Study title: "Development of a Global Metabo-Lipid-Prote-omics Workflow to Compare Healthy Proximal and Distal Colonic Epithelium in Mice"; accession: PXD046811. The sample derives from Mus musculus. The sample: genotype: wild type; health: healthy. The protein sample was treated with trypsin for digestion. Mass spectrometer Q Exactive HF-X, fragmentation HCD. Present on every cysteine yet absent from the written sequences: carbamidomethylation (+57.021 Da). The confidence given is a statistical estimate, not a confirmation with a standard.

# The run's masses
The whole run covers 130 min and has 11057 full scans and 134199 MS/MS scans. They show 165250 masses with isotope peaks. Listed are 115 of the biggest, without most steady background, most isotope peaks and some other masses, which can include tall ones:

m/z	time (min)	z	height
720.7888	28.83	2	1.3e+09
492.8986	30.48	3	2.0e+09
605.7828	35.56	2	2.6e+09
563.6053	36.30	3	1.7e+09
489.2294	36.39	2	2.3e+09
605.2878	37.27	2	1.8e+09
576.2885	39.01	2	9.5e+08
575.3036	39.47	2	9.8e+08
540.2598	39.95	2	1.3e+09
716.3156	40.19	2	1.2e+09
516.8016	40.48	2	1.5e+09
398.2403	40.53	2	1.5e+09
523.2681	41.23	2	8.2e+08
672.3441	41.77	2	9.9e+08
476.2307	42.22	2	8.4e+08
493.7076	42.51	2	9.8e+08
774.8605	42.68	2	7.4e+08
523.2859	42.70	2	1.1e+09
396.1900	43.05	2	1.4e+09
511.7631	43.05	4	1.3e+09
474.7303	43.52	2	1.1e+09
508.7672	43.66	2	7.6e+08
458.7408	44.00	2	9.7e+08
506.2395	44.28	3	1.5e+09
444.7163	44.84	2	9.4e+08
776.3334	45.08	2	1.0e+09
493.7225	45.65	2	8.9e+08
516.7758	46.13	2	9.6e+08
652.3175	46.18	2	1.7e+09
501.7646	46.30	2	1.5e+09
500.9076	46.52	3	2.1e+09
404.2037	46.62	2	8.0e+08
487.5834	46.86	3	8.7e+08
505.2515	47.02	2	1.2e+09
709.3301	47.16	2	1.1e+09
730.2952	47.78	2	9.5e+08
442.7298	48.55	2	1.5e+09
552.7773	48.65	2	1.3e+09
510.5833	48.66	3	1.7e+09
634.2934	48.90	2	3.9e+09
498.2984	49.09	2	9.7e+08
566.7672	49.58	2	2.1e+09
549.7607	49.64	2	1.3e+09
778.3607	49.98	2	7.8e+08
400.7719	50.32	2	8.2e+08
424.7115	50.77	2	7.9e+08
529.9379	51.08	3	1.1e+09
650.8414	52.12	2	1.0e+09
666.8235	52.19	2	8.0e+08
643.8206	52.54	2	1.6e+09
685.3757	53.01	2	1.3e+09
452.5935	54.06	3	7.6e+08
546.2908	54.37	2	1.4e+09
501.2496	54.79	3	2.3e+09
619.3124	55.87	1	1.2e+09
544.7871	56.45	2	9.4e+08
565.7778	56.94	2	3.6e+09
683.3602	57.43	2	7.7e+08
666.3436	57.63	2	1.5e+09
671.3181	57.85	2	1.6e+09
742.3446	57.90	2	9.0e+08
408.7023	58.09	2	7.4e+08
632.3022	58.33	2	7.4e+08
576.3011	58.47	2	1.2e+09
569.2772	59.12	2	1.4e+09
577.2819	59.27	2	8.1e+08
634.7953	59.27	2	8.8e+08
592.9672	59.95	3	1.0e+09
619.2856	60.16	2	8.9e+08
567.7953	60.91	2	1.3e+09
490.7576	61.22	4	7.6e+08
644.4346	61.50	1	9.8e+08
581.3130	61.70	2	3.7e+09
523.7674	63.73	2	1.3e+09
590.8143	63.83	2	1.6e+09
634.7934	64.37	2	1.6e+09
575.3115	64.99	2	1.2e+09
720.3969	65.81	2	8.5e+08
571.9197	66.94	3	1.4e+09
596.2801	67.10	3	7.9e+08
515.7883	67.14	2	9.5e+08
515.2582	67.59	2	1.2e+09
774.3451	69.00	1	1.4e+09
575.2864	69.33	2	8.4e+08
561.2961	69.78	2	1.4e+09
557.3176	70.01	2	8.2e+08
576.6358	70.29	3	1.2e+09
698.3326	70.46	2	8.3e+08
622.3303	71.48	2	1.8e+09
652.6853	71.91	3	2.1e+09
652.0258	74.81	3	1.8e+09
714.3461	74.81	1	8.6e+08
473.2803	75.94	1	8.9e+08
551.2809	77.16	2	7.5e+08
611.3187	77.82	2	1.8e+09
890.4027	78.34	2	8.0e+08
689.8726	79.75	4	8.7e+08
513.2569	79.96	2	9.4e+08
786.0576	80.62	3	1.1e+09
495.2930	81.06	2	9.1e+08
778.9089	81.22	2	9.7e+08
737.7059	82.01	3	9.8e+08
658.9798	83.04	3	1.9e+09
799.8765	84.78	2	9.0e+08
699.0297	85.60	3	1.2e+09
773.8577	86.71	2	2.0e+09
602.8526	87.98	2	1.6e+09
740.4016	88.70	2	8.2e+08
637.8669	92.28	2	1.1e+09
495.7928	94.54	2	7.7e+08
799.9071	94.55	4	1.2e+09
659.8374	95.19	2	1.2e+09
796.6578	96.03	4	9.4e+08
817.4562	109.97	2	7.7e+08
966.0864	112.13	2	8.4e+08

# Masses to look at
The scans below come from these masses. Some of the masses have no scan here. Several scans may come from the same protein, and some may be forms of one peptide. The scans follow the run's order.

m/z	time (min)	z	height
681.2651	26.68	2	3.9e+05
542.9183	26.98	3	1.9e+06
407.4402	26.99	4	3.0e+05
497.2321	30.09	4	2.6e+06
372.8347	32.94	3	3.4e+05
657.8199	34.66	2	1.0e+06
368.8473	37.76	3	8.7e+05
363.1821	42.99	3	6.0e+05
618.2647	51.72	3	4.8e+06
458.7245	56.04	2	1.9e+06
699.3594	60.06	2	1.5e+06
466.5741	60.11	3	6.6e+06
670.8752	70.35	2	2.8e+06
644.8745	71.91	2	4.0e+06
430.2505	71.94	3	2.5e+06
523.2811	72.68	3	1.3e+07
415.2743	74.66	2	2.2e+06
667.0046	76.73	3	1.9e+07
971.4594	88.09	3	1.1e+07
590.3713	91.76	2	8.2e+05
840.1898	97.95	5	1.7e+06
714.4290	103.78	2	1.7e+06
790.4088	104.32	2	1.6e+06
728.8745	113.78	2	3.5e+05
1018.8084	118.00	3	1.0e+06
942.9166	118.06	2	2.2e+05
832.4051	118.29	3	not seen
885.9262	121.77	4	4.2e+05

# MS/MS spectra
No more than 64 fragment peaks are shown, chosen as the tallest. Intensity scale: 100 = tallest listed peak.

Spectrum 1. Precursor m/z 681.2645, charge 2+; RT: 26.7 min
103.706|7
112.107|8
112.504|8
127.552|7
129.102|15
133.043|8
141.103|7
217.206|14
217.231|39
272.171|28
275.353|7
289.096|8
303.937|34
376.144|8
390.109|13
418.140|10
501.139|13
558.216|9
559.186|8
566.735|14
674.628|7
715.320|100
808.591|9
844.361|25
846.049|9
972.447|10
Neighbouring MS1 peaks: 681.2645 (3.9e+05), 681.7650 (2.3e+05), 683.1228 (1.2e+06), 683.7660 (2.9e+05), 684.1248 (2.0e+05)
Ranking:
* DNCQEPCGEPR (99%)
Peak identities:
715.320 → y6
272.171 → y2
844.361 → y7
566.735 → y9^2
501.139 → b4-NH3
390.109 → b3
418.140 → internal-CQE
558.216 → y9-NH3^2
133.043 → immonium C(cam)
289.096 → internal-CQ

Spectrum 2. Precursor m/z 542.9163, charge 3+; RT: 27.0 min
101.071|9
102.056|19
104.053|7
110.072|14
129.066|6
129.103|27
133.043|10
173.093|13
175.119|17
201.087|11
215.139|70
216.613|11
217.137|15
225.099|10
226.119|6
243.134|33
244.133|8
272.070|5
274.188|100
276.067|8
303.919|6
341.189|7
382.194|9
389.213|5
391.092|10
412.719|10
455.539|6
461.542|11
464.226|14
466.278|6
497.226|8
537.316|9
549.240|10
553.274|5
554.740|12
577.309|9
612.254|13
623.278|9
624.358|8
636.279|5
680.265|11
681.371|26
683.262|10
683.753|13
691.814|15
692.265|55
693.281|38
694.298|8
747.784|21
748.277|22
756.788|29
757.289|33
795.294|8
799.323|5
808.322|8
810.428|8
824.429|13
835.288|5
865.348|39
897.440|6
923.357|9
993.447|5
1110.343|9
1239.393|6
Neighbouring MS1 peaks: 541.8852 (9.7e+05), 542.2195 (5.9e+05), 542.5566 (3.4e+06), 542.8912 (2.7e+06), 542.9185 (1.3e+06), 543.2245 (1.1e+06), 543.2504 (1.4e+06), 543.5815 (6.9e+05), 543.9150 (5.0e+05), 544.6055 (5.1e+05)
Ranking:
* MLHSCTSEGSAYRK (90%)
Peak identities:
129.103 → y1-H2O
681.371 → y6
102.056 → immonium E
691.814 → y12^2
217.137 → a2
110.072 → immonium H
461.542 → y12^3
133.043 → immonium C(cam)
623.278 → y11^2
537.316 → y4
382.194 → b3
624.358 → y5
341.189 → y6^2
104.053 → immonium M
897.440 → y8
466.278 → y3
799.323 → b7-H2O
Probable second peptide in the scan: IECDDKGDGSCDVR, charge 3, m/z 542.56; its peaks: y1 175.119, b2 243.134, y2 274.188, y3 389.213, y5 636.279, y8 865.348, y9 993.447

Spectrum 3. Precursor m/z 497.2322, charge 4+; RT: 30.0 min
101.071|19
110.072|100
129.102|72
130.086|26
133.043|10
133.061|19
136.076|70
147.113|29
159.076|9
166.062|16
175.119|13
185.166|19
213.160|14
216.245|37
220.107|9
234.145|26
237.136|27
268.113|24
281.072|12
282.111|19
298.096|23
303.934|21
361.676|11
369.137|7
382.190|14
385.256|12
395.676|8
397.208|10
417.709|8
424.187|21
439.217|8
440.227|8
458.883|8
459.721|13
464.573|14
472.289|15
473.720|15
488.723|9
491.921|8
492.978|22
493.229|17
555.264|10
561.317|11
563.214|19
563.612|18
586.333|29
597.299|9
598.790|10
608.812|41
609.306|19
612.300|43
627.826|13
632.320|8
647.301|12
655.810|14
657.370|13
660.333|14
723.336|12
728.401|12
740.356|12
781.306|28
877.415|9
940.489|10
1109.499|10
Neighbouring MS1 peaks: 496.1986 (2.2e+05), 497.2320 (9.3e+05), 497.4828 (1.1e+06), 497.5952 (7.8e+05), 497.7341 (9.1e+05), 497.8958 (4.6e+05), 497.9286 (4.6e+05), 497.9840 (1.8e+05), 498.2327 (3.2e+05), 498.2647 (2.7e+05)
Ranking:
* CHAGHLNGVYHQGGTYSK (99%)
Peak identities:
110.072 → immonium H
129.102 → y1-H2O
136.076 → immonium Y
612.300 → y6
147.113 → y1
130.086 → y1-NH3
234.145 → y2
298.096 → b2
492.978 → p-NH3^4
424.187 → b8^2
101.071 → immonium Q
282.111 → b5^2
563.214 → b5
609.306 → y17^3
563.612 → y16^3
493.229 → p-NH3^4+i
473.720 → b9^2
655.810 → y12^2
740.356 → y7
723.336 → y7-NH3
647.301 → y12-NH3^2
361.676 → y7-H2O^2
397.208 → y3
133.043 → a1
1109.499 → b10
598.790 → y11^2
159.076 → internal-GT
877.415 → y8
458.883 → b12^3
395.676 → b7^2
439.217 → y8^2
369.137 → b3

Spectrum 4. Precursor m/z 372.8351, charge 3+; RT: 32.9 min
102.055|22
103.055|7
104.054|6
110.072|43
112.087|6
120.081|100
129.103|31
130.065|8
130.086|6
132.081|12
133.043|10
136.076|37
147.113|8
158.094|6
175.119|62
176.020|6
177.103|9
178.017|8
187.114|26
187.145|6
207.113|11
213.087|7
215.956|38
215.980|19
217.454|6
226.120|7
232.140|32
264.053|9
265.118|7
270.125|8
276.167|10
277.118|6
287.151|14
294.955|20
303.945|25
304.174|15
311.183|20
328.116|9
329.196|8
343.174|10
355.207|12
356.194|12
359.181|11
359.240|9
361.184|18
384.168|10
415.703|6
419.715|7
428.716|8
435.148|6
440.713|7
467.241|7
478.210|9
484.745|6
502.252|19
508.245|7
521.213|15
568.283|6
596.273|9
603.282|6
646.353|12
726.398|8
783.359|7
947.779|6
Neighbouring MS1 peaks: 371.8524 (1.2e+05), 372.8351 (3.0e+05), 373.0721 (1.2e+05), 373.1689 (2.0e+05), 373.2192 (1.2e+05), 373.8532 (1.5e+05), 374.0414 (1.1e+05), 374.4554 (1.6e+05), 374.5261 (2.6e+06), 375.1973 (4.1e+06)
Ranking:
* FRYECEGR (99%)
Peak identities:
120.081 → immonium F
175.119 → y1
136.076 → immonium Y
232.140 → y2
102.055 → immonium E
361.184 → y3
304.174 → b2
521.213 → y4
287.151 → b2-NH3
133.043 → immonium C(cam)
343.174 → y3-H2O
596.273 → b4
467.241 → b3
158.094 → y1-NH3
112.087 → immonium R-NH3

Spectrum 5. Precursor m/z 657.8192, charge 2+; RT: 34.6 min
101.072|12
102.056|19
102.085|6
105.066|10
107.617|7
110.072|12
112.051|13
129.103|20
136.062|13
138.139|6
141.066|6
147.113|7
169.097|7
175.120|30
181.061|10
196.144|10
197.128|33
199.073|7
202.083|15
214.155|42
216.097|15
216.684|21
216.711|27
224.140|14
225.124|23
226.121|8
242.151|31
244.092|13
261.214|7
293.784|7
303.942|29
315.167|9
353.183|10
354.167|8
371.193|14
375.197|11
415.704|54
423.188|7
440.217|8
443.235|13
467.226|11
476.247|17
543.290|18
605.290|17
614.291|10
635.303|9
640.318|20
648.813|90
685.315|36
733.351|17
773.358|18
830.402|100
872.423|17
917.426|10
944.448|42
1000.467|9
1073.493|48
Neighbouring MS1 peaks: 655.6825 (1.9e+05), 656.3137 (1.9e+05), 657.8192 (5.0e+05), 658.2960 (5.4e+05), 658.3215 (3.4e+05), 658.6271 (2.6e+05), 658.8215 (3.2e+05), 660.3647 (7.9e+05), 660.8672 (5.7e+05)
Ranking:
* QLENPQETAER (99%)
Peak identities:
830.402 → y7
648.813 → p-H2O^2
415.704 → y7^2
1073.493 → y9
214.155 → a2
944.448 → y8
242.151 → b2
175.120 → y1
225.124 → b2-NH3
102.056 → immonium E
605.290 → y5
476.247 → y4
733.351 → y6
216.097 → internal-EN-CO
224.140 → b2-H2O
371.193 → b3
244.092 → internal-EN
101.072 → a1
375.197 → y3
467.226 → b4-H2O
353.183 → b3-H2O
354.167 → b3-NH3
226.121 → internal-PQ

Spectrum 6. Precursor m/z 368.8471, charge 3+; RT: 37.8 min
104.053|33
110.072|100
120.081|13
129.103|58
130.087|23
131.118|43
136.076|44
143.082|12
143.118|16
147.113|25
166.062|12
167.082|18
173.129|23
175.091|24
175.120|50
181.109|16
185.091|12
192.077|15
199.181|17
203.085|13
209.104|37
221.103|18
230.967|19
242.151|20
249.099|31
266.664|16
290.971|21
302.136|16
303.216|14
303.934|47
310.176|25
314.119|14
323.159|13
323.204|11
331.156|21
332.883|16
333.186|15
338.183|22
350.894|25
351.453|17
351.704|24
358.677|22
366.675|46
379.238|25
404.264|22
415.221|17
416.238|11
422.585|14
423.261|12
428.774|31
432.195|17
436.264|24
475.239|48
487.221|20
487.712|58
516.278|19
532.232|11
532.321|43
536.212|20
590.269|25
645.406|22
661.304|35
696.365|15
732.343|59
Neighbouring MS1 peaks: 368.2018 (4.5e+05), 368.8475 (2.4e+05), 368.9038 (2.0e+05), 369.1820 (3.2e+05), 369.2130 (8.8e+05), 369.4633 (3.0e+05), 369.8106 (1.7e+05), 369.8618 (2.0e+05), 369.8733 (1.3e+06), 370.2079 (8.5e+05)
Ranking:
* LQMAADHYR (99%)
Peak identities:
110.072 → immonium H
732.343 → y6
487.712 → y8-NH3^2
175.120 → y1
475.239 → y3
366.675 → y6^2
136.076 → immonium Y
661.304 → y5
104.053 → immonium M
590.269 → y4
338.183 → y2
331.156 → y5^2
242.151 → b2
487.221 → y8-H2O^2
432.195 → y7^2

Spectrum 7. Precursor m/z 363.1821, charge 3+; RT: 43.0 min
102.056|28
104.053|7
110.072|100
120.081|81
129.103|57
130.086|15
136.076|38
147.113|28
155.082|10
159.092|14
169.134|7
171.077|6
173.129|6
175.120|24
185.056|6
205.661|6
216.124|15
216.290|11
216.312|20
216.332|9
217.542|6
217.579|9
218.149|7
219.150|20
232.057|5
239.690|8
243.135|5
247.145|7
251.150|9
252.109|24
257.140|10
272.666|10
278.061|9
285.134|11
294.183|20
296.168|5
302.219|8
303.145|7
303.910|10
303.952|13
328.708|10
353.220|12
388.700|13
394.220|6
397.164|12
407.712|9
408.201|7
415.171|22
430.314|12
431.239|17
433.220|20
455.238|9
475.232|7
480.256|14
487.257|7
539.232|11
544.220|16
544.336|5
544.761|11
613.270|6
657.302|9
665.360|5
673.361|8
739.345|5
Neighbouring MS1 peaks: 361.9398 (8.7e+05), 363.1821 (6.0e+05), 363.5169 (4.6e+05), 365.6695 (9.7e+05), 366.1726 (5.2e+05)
Ranking:
* HNYELHFK (99%)
Peak identities:
110.072 → immonium H
120.081 → immonium F
129.103 → y1-H2O
136.076 → immonium Y
147.113 → y1
102.056 → immonium E
252.109 → b2
415.171 → b3
294.183 → y2
431.239 → y3
544.220 → b4
216.124 → y3^2
130.086 → y1-NH3
397.164 → b3-H2O
285.134 → internal-HF
272.666 → y4^2
257.140 → internal-HF-CO
251.150 → internal-LH
657.302 → b5
673.361 → y5
243.135 → internal-EL

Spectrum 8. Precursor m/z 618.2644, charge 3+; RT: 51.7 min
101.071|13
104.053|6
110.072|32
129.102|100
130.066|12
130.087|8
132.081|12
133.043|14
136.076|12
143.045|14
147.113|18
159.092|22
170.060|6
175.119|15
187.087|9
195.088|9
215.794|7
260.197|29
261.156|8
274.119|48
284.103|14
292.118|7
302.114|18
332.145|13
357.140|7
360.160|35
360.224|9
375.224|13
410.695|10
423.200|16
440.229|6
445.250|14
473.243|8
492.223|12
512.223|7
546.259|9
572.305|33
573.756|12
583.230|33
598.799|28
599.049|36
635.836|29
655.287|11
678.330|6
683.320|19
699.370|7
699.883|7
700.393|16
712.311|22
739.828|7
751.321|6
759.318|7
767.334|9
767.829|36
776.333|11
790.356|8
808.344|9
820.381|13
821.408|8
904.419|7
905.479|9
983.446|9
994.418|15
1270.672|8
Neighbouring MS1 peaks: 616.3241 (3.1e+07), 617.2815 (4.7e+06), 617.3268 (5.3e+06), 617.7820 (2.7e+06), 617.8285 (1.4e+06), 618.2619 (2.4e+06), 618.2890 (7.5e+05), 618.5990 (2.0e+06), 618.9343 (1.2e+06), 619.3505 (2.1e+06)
Ranking:
* DWQNYYYHHQQDR (99%)
Peak identities:
274.119 → a2
767.829 → y11-NH3^2
110.072 → immonium H
712.311 → y10^2
159.092 → immonium W
683.320 → y5
302.114 → b2
175.119 → y1
284.103 → b2-H2O
820.381 → y6
101.071 → immonium Q
492.223 → y7^2
136.076 → immonium Y
573.756 → y8^2
776.333 → y11^2
655.287 → y9^2
410.695 → y6^2
767.334 → y11-H2O^2
546.259 → y4
983.446 → y7

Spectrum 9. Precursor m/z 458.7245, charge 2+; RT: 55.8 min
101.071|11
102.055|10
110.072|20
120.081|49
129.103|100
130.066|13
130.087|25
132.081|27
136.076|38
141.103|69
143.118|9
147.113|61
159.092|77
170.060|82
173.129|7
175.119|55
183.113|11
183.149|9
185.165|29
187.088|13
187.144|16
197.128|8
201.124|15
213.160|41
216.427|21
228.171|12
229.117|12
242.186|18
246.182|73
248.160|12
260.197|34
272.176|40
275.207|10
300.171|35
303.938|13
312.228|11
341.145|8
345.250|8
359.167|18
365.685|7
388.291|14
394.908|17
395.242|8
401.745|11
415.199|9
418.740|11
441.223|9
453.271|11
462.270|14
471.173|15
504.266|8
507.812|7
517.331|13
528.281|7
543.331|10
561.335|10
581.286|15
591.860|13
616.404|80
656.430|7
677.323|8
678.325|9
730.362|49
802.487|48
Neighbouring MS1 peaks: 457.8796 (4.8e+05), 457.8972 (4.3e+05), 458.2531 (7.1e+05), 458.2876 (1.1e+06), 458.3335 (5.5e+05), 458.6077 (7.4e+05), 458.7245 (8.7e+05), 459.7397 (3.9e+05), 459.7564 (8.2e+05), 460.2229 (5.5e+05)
Ranking:
* WPEEDLK (99%)
Peak identities:
129.103 → y1-H2O
159.092 → immonium W
147.113 → y1
730.362 → y6
260.197 → y2
130.087 → y1-NH3
242.186 → y2-H2O
102.055 → immonium E
504.266 → y4
365.685 → y6^2
Probable second peptide in the scan: IWVELKK, charge 2, m/z 458.29; its peaks: y2 275.207, b2 300.171, y3 388.291, y4 517.331, b4 528.281, y5 616.404, y6 802.487

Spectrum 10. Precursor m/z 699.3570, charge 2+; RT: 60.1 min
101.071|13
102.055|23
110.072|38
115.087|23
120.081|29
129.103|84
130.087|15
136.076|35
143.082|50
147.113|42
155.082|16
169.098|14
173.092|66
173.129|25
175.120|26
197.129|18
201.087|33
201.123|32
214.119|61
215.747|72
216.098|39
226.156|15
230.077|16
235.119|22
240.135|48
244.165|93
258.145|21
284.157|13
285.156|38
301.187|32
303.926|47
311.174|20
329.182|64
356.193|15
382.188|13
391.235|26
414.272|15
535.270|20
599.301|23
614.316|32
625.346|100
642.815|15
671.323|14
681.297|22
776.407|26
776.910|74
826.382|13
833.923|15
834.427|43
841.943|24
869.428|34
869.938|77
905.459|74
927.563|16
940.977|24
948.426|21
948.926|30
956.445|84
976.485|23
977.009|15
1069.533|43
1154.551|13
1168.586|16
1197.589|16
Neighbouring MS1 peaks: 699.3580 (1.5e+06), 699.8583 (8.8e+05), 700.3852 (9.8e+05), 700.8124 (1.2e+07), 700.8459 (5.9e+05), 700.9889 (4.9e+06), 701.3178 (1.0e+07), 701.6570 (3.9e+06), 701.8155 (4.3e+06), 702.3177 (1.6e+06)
Ranking:
* LSGALSEDPHFPK (99%)
Peak identities:
625.346 → y5
244.165 → y2
129.103 → y1-H2O
956.445 → y8
329.182 → b4
240.135 → b3-H2O
1069.533 → y9
147.113 → y1
216.098 → internal-SGA
110.072 → immonium H
201.123 → b2
301.187 → a4
120.081 → immonium F
391.235 → y3
173.129 → a2
599.301 → y11^2
102.055 → immonium E
258.145 → b3
311.174 → b4-H2O
535.270 → y9^2
1197.589 → y11
642.815 → y12^2
226.156 → y2-H2O
130.087 → y1-NH3
382.188 → internal-PHF
1154.551 → b11

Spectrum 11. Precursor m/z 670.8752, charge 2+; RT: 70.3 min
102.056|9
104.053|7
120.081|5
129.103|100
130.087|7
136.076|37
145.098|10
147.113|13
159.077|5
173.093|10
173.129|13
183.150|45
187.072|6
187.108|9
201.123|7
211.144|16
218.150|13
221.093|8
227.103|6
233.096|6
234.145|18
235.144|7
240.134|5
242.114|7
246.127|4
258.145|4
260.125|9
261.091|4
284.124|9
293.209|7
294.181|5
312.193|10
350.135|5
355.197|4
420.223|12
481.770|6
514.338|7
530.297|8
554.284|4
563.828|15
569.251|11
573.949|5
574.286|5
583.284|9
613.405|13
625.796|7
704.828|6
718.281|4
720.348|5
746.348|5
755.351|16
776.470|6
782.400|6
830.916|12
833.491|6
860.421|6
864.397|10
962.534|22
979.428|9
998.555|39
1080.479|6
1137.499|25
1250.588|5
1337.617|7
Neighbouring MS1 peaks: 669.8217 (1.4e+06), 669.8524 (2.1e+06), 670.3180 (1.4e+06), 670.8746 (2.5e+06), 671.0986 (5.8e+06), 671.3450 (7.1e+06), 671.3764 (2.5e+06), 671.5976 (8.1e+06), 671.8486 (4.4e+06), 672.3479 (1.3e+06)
Ranking:
* DVKPDNLLLDAK (90%)
Peak identities:
129.103 → y1-H2O
998.555 → y9
563.828 → y10^2
147.113 → y1
218.150 → y2
187.108 → a2
201.123 → y2-NH3
130.087 → y1-NH3
782.400 → b7

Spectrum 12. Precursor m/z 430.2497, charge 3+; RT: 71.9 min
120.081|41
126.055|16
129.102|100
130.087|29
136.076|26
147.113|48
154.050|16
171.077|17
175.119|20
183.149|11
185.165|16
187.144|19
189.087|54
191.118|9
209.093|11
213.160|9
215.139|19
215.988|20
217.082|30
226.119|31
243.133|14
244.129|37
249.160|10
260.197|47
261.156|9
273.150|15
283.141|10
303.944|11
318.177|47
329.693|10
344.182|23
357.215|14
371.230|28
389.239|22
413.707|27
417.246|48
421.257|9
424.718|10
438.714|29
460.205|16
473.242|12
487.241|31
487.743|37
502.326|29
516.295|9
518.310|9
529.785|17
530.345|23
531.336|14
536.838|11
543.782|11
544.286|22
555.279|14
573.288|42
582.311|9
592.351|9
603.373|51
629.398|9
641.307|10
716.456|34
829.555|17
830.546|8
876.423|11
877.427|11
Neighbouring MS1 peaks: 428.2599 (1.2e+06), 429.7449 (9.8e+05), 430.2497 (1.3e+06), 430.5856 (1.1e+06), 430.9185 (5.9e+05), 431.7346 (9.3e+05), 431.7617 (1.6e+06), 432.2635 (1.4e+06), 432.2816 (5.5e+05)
Ranking:
* SEDKILTIEIK (99%)
Peak identities:
129.102 → y1-H2O
189.087 → a2
603.373 → y5
147.113 → y1
260.197 → y2
573.288 → b5
716.456 → y6
217.082 → b2
130.087 → y1-NH3
502.326 → y4
371.230 → y3-H2O
344.182 → internal-TIE
389.239 → y3
460.205 → b4
555.279 → b5-H2O
357.215 → internal-DKI
536.838 → y9^2
592.351 → y10-H2O^2
Probable second peptide in the scan: VKDRDDFPIVLVGNK, charge 4, m/z 429.49; its peaks: y2 261.156, y3 318.177, y4 417.246, y6 629.398, b7 876.423

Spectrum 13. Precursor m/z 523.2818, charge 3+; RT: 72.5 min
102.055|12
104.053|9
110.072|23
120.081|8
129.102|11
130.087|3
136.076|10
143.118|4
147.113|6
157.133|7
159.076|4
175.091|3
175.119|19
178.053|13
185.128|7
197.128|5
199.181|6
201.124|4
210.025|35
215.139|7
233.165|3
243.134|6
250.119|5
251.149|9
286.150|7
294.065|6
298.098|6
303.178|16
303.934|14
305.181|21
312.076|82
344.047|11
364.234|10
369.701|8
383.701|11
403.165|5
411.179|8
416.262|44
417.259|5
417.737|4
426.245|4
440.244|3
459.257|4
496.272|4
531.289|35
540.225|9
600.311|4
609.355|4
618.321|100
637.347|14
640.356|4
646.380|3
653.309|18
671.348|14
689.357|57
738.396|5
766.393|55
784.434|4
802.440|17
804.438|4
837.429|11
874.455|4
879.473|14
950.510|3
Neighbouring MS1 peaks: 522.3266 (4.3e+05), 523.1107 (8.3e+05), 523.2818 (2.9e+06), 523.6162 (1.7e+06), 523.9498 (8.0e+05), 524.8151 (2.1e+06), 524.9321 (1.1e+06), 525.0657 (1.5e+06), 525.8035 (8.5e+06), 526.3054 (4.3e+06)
Ranking:
* ILHCLELASDIQR (99%)
Peak identities:
618.321 → y5
689.357 → y6
766.393 → b6
416.262 → y3
531.289 → y4
110.072 → immonium H
175.119 → y1
802.440 → y7
303.178 → y2
879.473 → b7
637.347 → b5
671.348 → y6-H2O
102.055 → immonium E
383.701 → b6^2
364.234 → b3
540.225 → internal-HCLE
251.149 → internal-LH
411.179 → internal-LHC
286.150 → y2-NH3
215.139 → internal-LE-CO
185.128 → internal-LA
157.133 → internal-LA-CO
199.181 → a2
298.098 → internal-HC
243.134 → internal-LE
738.396 → a6
403.165 → internal-CLE
600.311 → y5-H2O
784.434 → y7-H2O
159.076 → internal-AS
609.355 → a5
440.244 → b7^2
950.510 → b8

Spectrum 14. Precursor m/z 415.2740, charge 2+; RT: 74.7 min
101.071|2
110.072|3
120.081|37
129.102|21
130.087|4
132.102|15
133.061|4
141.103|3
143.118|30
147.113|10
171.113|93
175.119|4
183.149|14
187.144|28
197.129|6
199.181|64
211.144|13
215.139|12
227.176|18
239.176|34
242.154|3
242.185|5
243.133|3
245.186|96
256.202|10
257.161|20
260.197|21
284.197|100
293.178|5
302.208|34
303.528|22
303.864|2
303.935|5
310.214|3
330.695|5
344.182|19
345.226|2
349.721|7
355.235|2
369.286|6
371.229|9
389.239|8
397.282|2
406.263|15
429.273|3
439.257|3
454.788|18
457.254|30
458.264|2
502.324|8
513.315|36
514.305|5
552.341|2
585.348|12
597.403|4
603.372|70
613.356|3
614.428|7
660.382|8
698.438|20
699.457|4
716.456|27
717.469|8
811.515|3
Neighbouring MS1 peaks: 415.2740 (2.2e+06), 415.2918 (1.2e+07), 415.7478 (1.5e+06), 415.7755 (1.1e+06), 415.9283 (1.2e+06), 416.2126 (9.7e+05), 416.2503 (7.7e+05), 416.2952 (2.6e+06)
Relative to scan 12, this peptide measures about 459.19 Da lighter. Recurring here: scan 12's y1, y2, y3, y4, y5 and y6.
Ranking:
* ILTIEIK (95%)
* ILTIELK (5%)
Leucine and isoleucine cannot be told apart here.
Peak identities (best match):
603.372 → y5
199.181 → a2
716.456 → y6
129.102 → y1-H2O
260.197 → y2
344.182 → internal-TIE
227.176 → b2
147.113 → y1
371.229 → y3-H2O
389.239 → y3
502.324 → y4
242.185 → y2-H2O
130.087 → y1-NH3
310.214 → b3-H2O
552.341 → b5-H2O

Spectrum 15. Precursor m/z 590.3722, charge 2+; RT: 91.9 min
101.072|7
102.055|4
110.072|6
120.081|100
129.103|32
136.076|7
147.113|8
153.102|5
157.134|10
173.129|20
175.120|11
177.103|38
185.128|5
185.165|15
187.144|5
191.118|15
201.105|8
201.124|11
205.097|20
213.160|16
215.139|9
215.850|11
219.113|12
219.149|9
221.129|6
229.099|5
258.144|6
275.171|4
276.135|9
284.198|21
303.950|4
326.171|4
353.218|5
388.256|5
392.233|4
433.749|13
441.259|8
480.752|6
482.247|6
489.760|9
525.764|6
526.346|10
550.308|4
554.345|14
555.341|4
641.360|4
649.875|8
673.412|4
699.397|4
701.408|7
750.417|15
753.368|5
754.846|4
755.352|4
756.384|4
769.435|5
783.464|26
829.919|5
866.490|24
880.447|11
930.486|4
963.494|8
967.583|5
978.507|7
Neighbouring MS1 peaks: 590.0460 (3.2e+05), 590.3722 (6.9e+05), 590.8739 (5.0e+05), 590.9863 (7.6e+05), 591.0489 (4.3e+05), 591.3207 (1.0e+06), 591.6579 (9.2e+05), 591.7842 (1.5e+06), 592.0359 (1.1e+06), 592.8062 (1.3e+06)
Ranking:
* VLALPPESLIK (90%)
Peak identities:
129.103 → y1-H2O
783.464 → y7
284.198 → b3
213.160 → b2
185.165 → a2
147.113 → y1
967.583 → y9
392.233 → y7^2
102.055 → immonium E
Probable second peptide in the scan: RGIGGIFFDDLDSPSKEEAFR, charge 4, m/z 589.80; its peaks: y1 175.120, b5 441.259, b6 554.345, b7 701.408, y8 963.494

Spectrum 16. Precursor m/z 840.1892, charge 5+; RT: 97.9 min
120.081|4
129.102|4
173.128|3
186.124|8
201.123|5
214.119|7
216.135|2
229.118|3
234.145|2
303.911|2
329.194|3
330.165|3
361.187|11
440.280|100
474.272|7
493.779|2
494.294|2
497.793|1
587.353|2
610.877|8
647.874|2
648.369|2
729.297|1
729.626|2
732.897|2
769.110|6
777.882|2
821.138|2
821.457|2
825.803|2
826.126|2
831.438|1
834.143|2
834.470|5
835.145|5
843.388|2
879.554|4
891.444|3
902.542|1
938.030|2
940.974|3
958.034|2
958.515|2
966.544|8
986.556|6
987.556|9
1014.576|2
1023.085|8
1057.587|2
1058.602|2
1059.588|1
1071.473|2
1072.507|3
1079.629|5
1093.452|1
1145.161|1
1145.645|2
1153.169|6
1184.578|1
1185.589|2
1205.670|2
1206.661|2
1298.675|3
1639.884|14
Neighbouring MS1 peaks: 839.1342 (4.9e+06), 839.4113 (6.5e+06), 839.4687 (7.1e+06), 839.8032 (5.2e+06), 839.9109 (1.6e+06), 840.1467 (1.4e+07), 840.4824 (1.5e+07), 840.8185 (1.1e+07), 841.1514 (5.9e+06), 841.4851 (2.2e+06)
Ranking:
* SKS[+79.9663]PPPPEEEAKDEEEDQTLVNLDTYTSDLHFQISK (30%)
* S[+79.9663]KSPPPPEEEAKDEEEDQTLVNLDTYTSDLHFQISK (5%)
* anything else (65%)
Same sequence; the site is what is uncertain.
Peak identities (best match):
129.102 → y1-H2O
120.081 → immonium F
891.444 → y15^2
940.974 → y16^2
777.882 → y13^2
216.135 → b2
234.145 → y2
1093.452 → b19-H2O^2

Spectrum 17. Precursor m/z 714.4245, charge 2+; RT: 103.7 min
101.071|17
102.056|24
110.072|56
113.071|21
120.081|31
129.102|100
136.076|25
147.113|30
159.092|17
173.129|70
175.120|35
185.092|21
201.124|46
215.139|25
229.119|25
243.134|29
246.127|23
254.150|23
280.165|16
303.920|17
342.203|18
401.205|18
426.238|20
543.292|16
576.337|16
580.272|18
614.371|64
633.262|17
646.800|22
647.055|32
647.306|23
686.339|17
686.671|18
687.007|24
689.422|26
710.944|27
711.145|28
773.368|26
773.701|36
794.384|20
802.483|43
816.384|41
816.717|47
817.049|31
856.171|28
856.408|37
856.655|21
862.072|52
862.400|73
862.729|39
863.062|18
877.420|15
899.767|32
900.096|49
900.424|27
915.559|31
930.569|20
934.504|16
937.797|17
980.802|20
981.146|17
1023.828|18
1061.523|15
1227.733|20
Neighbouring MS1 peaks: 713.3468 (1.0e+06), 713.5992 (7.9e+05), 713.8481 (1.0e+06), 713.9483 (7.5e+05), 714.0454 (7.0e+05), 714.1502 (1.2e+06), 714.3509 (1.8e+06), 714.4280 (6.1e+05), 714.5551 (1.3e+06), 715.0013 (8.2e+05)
Ranking:
* SLPSLQILLTNTK (90%)
Peak identities:
129.102 → y1-H2O
173.129 → a2
614.371 → y11^2
201.124 → b2
147.113 → y1
689.422 → y6
930.569 → y8
1227.733 → y11
101.071 → immonium Q
576.337 → y5
280.165 → b3-H2O

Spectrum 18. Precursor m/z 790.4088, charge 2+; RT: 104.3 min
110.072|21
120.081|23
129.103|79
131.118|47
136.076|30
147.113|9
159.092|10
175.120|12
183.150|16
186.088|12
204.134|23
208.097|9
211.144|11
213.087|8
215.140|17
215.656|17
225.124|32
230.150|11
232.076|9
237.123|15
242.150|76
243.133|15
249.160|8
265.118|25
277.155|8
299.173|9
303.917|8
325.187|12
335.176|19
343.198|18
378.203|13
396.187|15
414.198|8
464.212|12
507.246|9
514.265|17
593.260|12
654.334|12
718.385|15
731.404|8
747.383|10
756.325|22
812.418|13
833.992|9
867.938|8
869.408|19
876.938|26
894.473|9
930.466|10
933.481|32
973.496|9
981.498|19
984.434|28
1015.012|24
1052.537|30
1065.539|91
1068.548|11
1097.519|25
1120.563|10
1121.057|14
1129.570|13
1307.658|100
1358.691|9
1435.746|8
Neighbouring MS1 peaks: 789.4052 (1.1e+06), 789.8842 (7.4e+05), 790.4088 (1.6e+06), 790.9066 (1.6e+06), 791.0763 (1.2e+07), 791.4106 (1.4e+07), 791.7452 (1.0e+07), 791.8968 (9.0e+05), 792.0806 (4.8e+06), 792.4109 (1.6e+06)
Ranking:
* EINGLASYLENLSR selected as M+1 (95%)
Peak identities:
225.124 → b2-H2O
1052.537 → y9
136.076 → immonium Y
981.498 → y8
215.140 → a2
243.133 → b2
396.187 → b4-H2O
175.120 → y1
894.473 → y7
731.404 → y6
414.198 → b4

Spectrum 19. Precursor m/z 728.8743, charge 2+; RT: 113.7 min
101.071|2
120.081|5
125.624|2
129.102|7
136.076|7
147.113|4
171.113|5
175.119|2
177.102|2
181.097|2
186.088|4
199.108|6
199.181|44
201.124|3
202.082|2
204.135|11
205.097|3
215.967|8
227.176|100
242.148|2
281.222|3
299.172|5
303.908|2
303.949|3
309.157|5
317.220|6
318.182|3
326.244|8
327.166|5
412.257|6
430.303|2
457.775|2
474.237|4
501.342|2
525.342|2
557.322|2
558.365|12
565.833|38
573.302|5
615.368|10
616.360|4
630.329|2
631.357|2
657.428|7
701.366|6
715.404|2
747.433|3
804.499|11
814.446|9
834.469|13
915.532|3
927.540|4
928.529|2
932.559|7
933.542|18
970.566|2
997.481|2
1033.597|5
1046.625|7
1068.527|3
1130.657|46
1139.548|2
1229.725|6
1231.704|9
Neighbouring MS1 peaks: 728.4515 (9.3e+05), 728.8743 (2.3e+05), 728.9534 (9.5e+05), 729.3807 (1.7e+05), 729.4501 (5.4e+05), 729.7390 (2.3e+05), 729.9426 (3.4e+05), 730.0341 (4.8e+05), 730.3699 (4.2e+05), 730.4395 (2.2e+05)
Ranking: not identified
Several fragments fit a peptide of similar m/z: ILVPTQFVGAIIGK, charge 2, m/z 728.45; its peaks: y1 147.113, y2 204.135, b2 227.176, y3 317.220, b3 326.244, y4 430.303, y5 501.342, y6 558.365, y7 657.428, y8 804.499, y9 932.559, y10 1033.597, y11 1130.657, y12 1229.725

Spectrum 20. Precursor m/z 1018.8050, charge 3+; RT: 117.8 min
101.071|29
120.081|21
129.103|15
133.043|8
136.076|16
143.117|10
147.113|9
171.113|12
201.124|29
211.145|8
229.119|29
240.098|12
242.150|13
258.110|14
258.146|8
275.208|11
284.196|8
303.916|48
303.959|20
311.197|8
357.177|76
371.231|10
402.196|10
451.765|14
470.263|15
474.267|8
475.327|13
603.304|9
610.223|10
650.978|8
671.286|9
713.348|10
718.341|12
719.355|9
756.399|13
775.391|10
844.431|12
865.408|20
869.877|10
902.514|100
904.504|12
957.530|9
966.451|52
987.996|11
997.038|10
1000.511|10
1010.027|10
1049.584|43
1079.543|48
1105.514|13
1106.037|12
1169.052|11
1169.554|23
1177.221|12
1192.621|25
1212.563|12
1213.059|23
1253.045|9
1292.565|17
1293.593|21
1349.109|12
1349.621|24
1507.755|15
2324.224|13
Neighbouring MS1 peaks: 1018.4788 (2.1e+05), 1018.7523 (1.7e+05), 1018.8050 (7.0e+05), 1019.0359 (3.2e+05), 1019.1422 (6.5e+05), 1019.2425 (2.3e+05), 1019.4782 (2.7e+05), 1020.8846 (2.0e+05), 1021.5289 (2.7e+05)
Ranking:
* VEQLCSGAAYCQ[+0.9840]FMDMLFPGCISLKK (45%)
* VEQLCSGAAYCQFMDMLFPGCISLKK selected as M+1 (20%)
* anything else (35%)
The extra dalton could be deamidation or an isotope peak.
Peak identities (best match):
902.514 → y8
357.177 → b3
1049.584 → y9
101.071 → immonium Q
201.124 → a2
229.119 → b2
1349.621 → y23^2
1213.059 → y21^2
1169.554 → y20^2
120.081 → immonium F
136.076 → immonium Y
129.103 → y1-H2O
470.263 → b4
451.765 → y8^2
475.327 → y4
1105.514 → y18^2
275.208 → y2
147.113 → y1
133.043 → immonium C(cam)

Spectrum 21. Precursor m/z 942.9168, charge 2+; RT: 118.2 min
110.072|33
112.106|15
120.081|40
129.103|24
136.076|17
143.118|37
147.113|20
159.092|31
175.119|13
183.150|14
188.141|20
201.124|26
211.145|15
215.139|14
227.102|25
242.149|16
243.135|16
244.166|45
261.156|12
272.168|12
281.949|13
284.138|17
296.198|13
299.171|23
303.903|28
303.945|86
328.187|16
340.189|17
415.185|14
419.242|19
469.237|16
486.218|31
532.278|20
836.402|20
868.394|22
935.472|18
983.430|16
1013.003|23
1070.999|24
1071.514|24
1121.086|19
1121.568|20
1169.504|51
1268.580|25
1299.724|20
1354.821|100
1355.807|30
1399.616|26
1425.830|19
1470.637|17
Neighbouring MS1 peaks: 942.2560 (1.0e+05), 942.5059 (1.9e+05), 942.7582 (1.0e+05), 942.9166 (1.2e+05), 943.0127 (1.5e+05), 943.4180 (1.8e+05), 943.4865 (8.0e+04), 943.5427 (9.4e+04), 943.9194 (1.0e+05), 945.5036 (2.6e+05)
Ranking:
* MPWAMVWDFSEAVCR (99%)
Peak identities:
1169.504 → y9
120.081 → immonium F
486.218 → b4
159.092 → immonium W
1399.616 → y11
1268.580 → y10
868.394 → y7
1470.637 → y12
983.430 → y8
415.185 → b3
175.119 → y1

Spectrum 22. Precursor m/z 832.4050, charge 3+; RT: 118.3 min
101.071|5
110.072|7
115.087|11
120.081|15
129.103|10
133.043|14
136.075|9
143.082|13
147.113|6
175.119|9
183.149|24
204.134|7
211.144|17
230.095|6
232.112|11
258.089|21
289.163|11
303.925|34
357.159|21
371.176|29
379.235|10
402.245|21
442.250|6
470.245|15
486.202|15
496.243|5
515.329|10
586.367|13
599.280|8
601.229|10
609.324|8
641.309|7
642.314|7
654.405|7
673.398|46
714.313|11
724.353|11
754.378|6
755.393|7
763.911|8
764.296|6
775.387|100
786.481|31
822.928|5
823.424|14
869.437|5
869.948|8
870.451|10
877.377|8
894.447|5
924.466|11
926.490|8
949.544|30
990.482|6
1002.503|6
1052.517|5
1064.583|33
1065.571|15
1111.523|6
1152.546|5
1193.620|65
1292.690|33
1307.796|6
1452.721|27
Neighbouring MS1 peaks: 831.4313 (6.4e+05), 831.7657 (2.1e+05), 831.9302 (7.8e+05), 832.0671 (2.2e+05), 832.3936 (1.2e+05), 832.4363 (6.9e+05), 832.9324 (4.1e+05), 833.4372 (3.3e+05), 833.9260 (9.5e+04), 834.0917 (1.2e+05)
Ranking: not identified
Several fragments fit a peptide of similar m/z: LPCVEDYLSAILNR, charge 2, m/z 831.93; its peaks: y1 175.119, b2 211.144, y2 289.163, b3 371.176, y3 402.245, b4 470.245, y4 515.329, y5 586.367, y6 673.398, b6 714.313, y7 786.481, b7 877.377, y8 949.544, y10 1193.620, y11 1292.690, y12 1452.721

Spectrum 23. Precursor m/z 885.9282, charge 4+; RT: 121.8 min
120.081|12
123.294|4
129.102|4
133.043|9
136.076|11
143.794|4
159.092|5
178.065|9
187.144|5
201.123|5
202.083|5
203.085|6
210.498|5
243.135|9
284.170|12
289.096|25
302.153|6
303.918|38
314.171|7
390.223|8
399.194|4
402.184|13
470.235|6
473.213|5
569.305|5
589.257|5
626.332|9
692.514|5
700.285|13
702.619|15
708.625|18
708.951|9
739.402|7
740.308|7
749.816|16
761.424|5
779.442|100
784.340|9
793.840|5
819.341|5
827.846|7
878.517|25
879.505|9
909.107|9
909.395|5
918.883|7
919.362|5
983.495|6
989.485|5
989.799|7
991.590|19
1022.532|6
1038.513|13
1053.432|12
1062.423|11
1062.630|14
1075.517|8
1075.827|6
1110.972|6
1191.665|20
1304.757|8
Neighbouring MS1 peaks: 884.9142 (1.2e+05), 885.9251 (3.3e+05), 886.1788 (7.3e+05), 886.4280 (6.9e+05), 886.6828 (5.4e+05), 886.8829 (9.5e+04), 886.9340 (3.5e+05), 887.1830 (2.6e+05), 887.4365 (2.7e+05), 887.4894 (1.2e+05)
Ranking:
* CQIAGWGHMDENVSSYSNSLLEALVPLVADHK (99%)
Peak identities:
779.442 → y7
878.517 → y8
289.096 → b2
1191.665 → y11
991.590 → y9
749.816 → b13^2
1062.630 → y10
402.184 → b3
700.285 → b12^2
284.170 → y2
1053.432 → b19-H2O^2
136.076 → immonium Y
1062.423 → b19^2
243.135 → internal-LE
784.340 → b14-H2O^2
133.043 → a1
390.223 → y7^2
1304.757 → y12
827.846 → b15-H2O^2
314.171 → internal-LEA
470.235 → y4
761.424 → y7-H2O
473.213 → b4
569.305 → y5
201.123 → internal-SL
159.092 → immonium W
202.083 → internal-SN
399.194 → y3
129.102 → y1-H2O

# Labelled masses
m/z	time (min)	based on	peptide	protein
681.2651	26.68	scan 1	DNCQEPCGEPR	Keratin-associated protein (Q9D6L6) (or a close relative)
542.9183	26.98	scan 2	MLHSCTSEGSAYRK	Hgfac
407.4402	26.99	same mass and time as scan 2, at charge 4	MLHSCTSEGSAYRK	Hgfac
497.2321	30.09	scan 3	CHAGHLNGVYHQGGTYSK	Fgg
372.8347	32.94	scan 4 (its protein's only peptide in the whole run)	FRYECEGR	Relb (rests on one peptide)
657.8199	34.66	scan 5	QLENPQETAER	Rars2
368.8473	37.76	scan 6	LQMAADHYR	Tax1bp1
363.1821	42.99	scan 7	HNYELHFK	Parp12
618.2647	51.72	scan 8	DWQNYYYHHQQDR	Hnrnpul2
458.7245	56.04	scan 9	WPEEDLK	Mvk
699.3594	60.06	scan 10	LSGALSEDPHFPK	Qsox1
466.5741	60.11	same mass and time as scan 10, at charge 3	LSGALSEDPHFPK	Qsox1
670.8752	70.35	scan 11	DVKPDNLLLDAK	Stk38l
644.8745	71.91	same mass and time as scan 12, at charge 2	SEDKILTIEIK	Dnajb4
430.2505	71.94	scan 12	SEDKILTIEIK	Dnajb4
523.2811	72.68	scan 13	ILHCLELASDIQR	Blvra
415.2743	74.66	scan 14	ILTIEIK	Dnajb4
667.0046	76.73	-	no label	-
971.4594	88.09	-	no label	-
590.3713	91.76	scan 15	VLALPPESLIK	Rars2
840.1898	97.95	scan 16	SKS[+79.9663]PPPPEEEAKDEEEDQTLVNLDTYTSDLHFQISK (only a guess)	Hnrnpul2, if the peptide is right
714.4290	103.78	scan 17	SLPSLQILLTNTK	Mvk
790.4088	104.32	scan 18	EINGLASYLENLSR selected as M+1	Tax1bp1
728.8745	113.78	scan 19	no label	-
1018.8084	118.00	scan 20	VEQLCSGAAYCQ[+0.9840]FMDMLFPGCISLKK (only a guess)	Mapre2, if the peptide is right
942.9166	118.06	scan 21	MPWAMVWDFSEAVCR	Irf2bp1
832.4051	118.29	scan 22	no label	-
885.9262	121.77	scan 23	CQIAGWGHMDENVSSYSNSLLEALVPLVADHK	Hgfac

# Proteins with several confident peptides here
- Scans 2 and 23: 2 peptides of Hepatocyte growth factor activator serine protease (Hgfac, Q9R098). These scans cover residues 115-128 and 533-564 of its 653 residues.
- Scans 5 and 15: 2 peptides of Probable arginine--tRNA ligase, mitochondrial (Rars2, Q3U186). These scans cover residues 16-26 and 416-426 of its 578 residues.
- Scans 6 and 18: 2 peptides of Tax1-binding protein 1 homolog (Tax1bp1, Q3UKC1). These scans cover residues 442-450 and 599-612 of its 814 residues.
- Scans 9 and 17: 2 peptides of Mevalonate kinase (Mvk, Q9R008). These scans cover residues 177-183 and 226-238 of its 395 residues.
- Scans 12 and 14: 2 peptides of DnaJ homolog subfamily B member 4 (Dnajb4, Q9D832). These scans cover residues 195-205 of its 337 residues.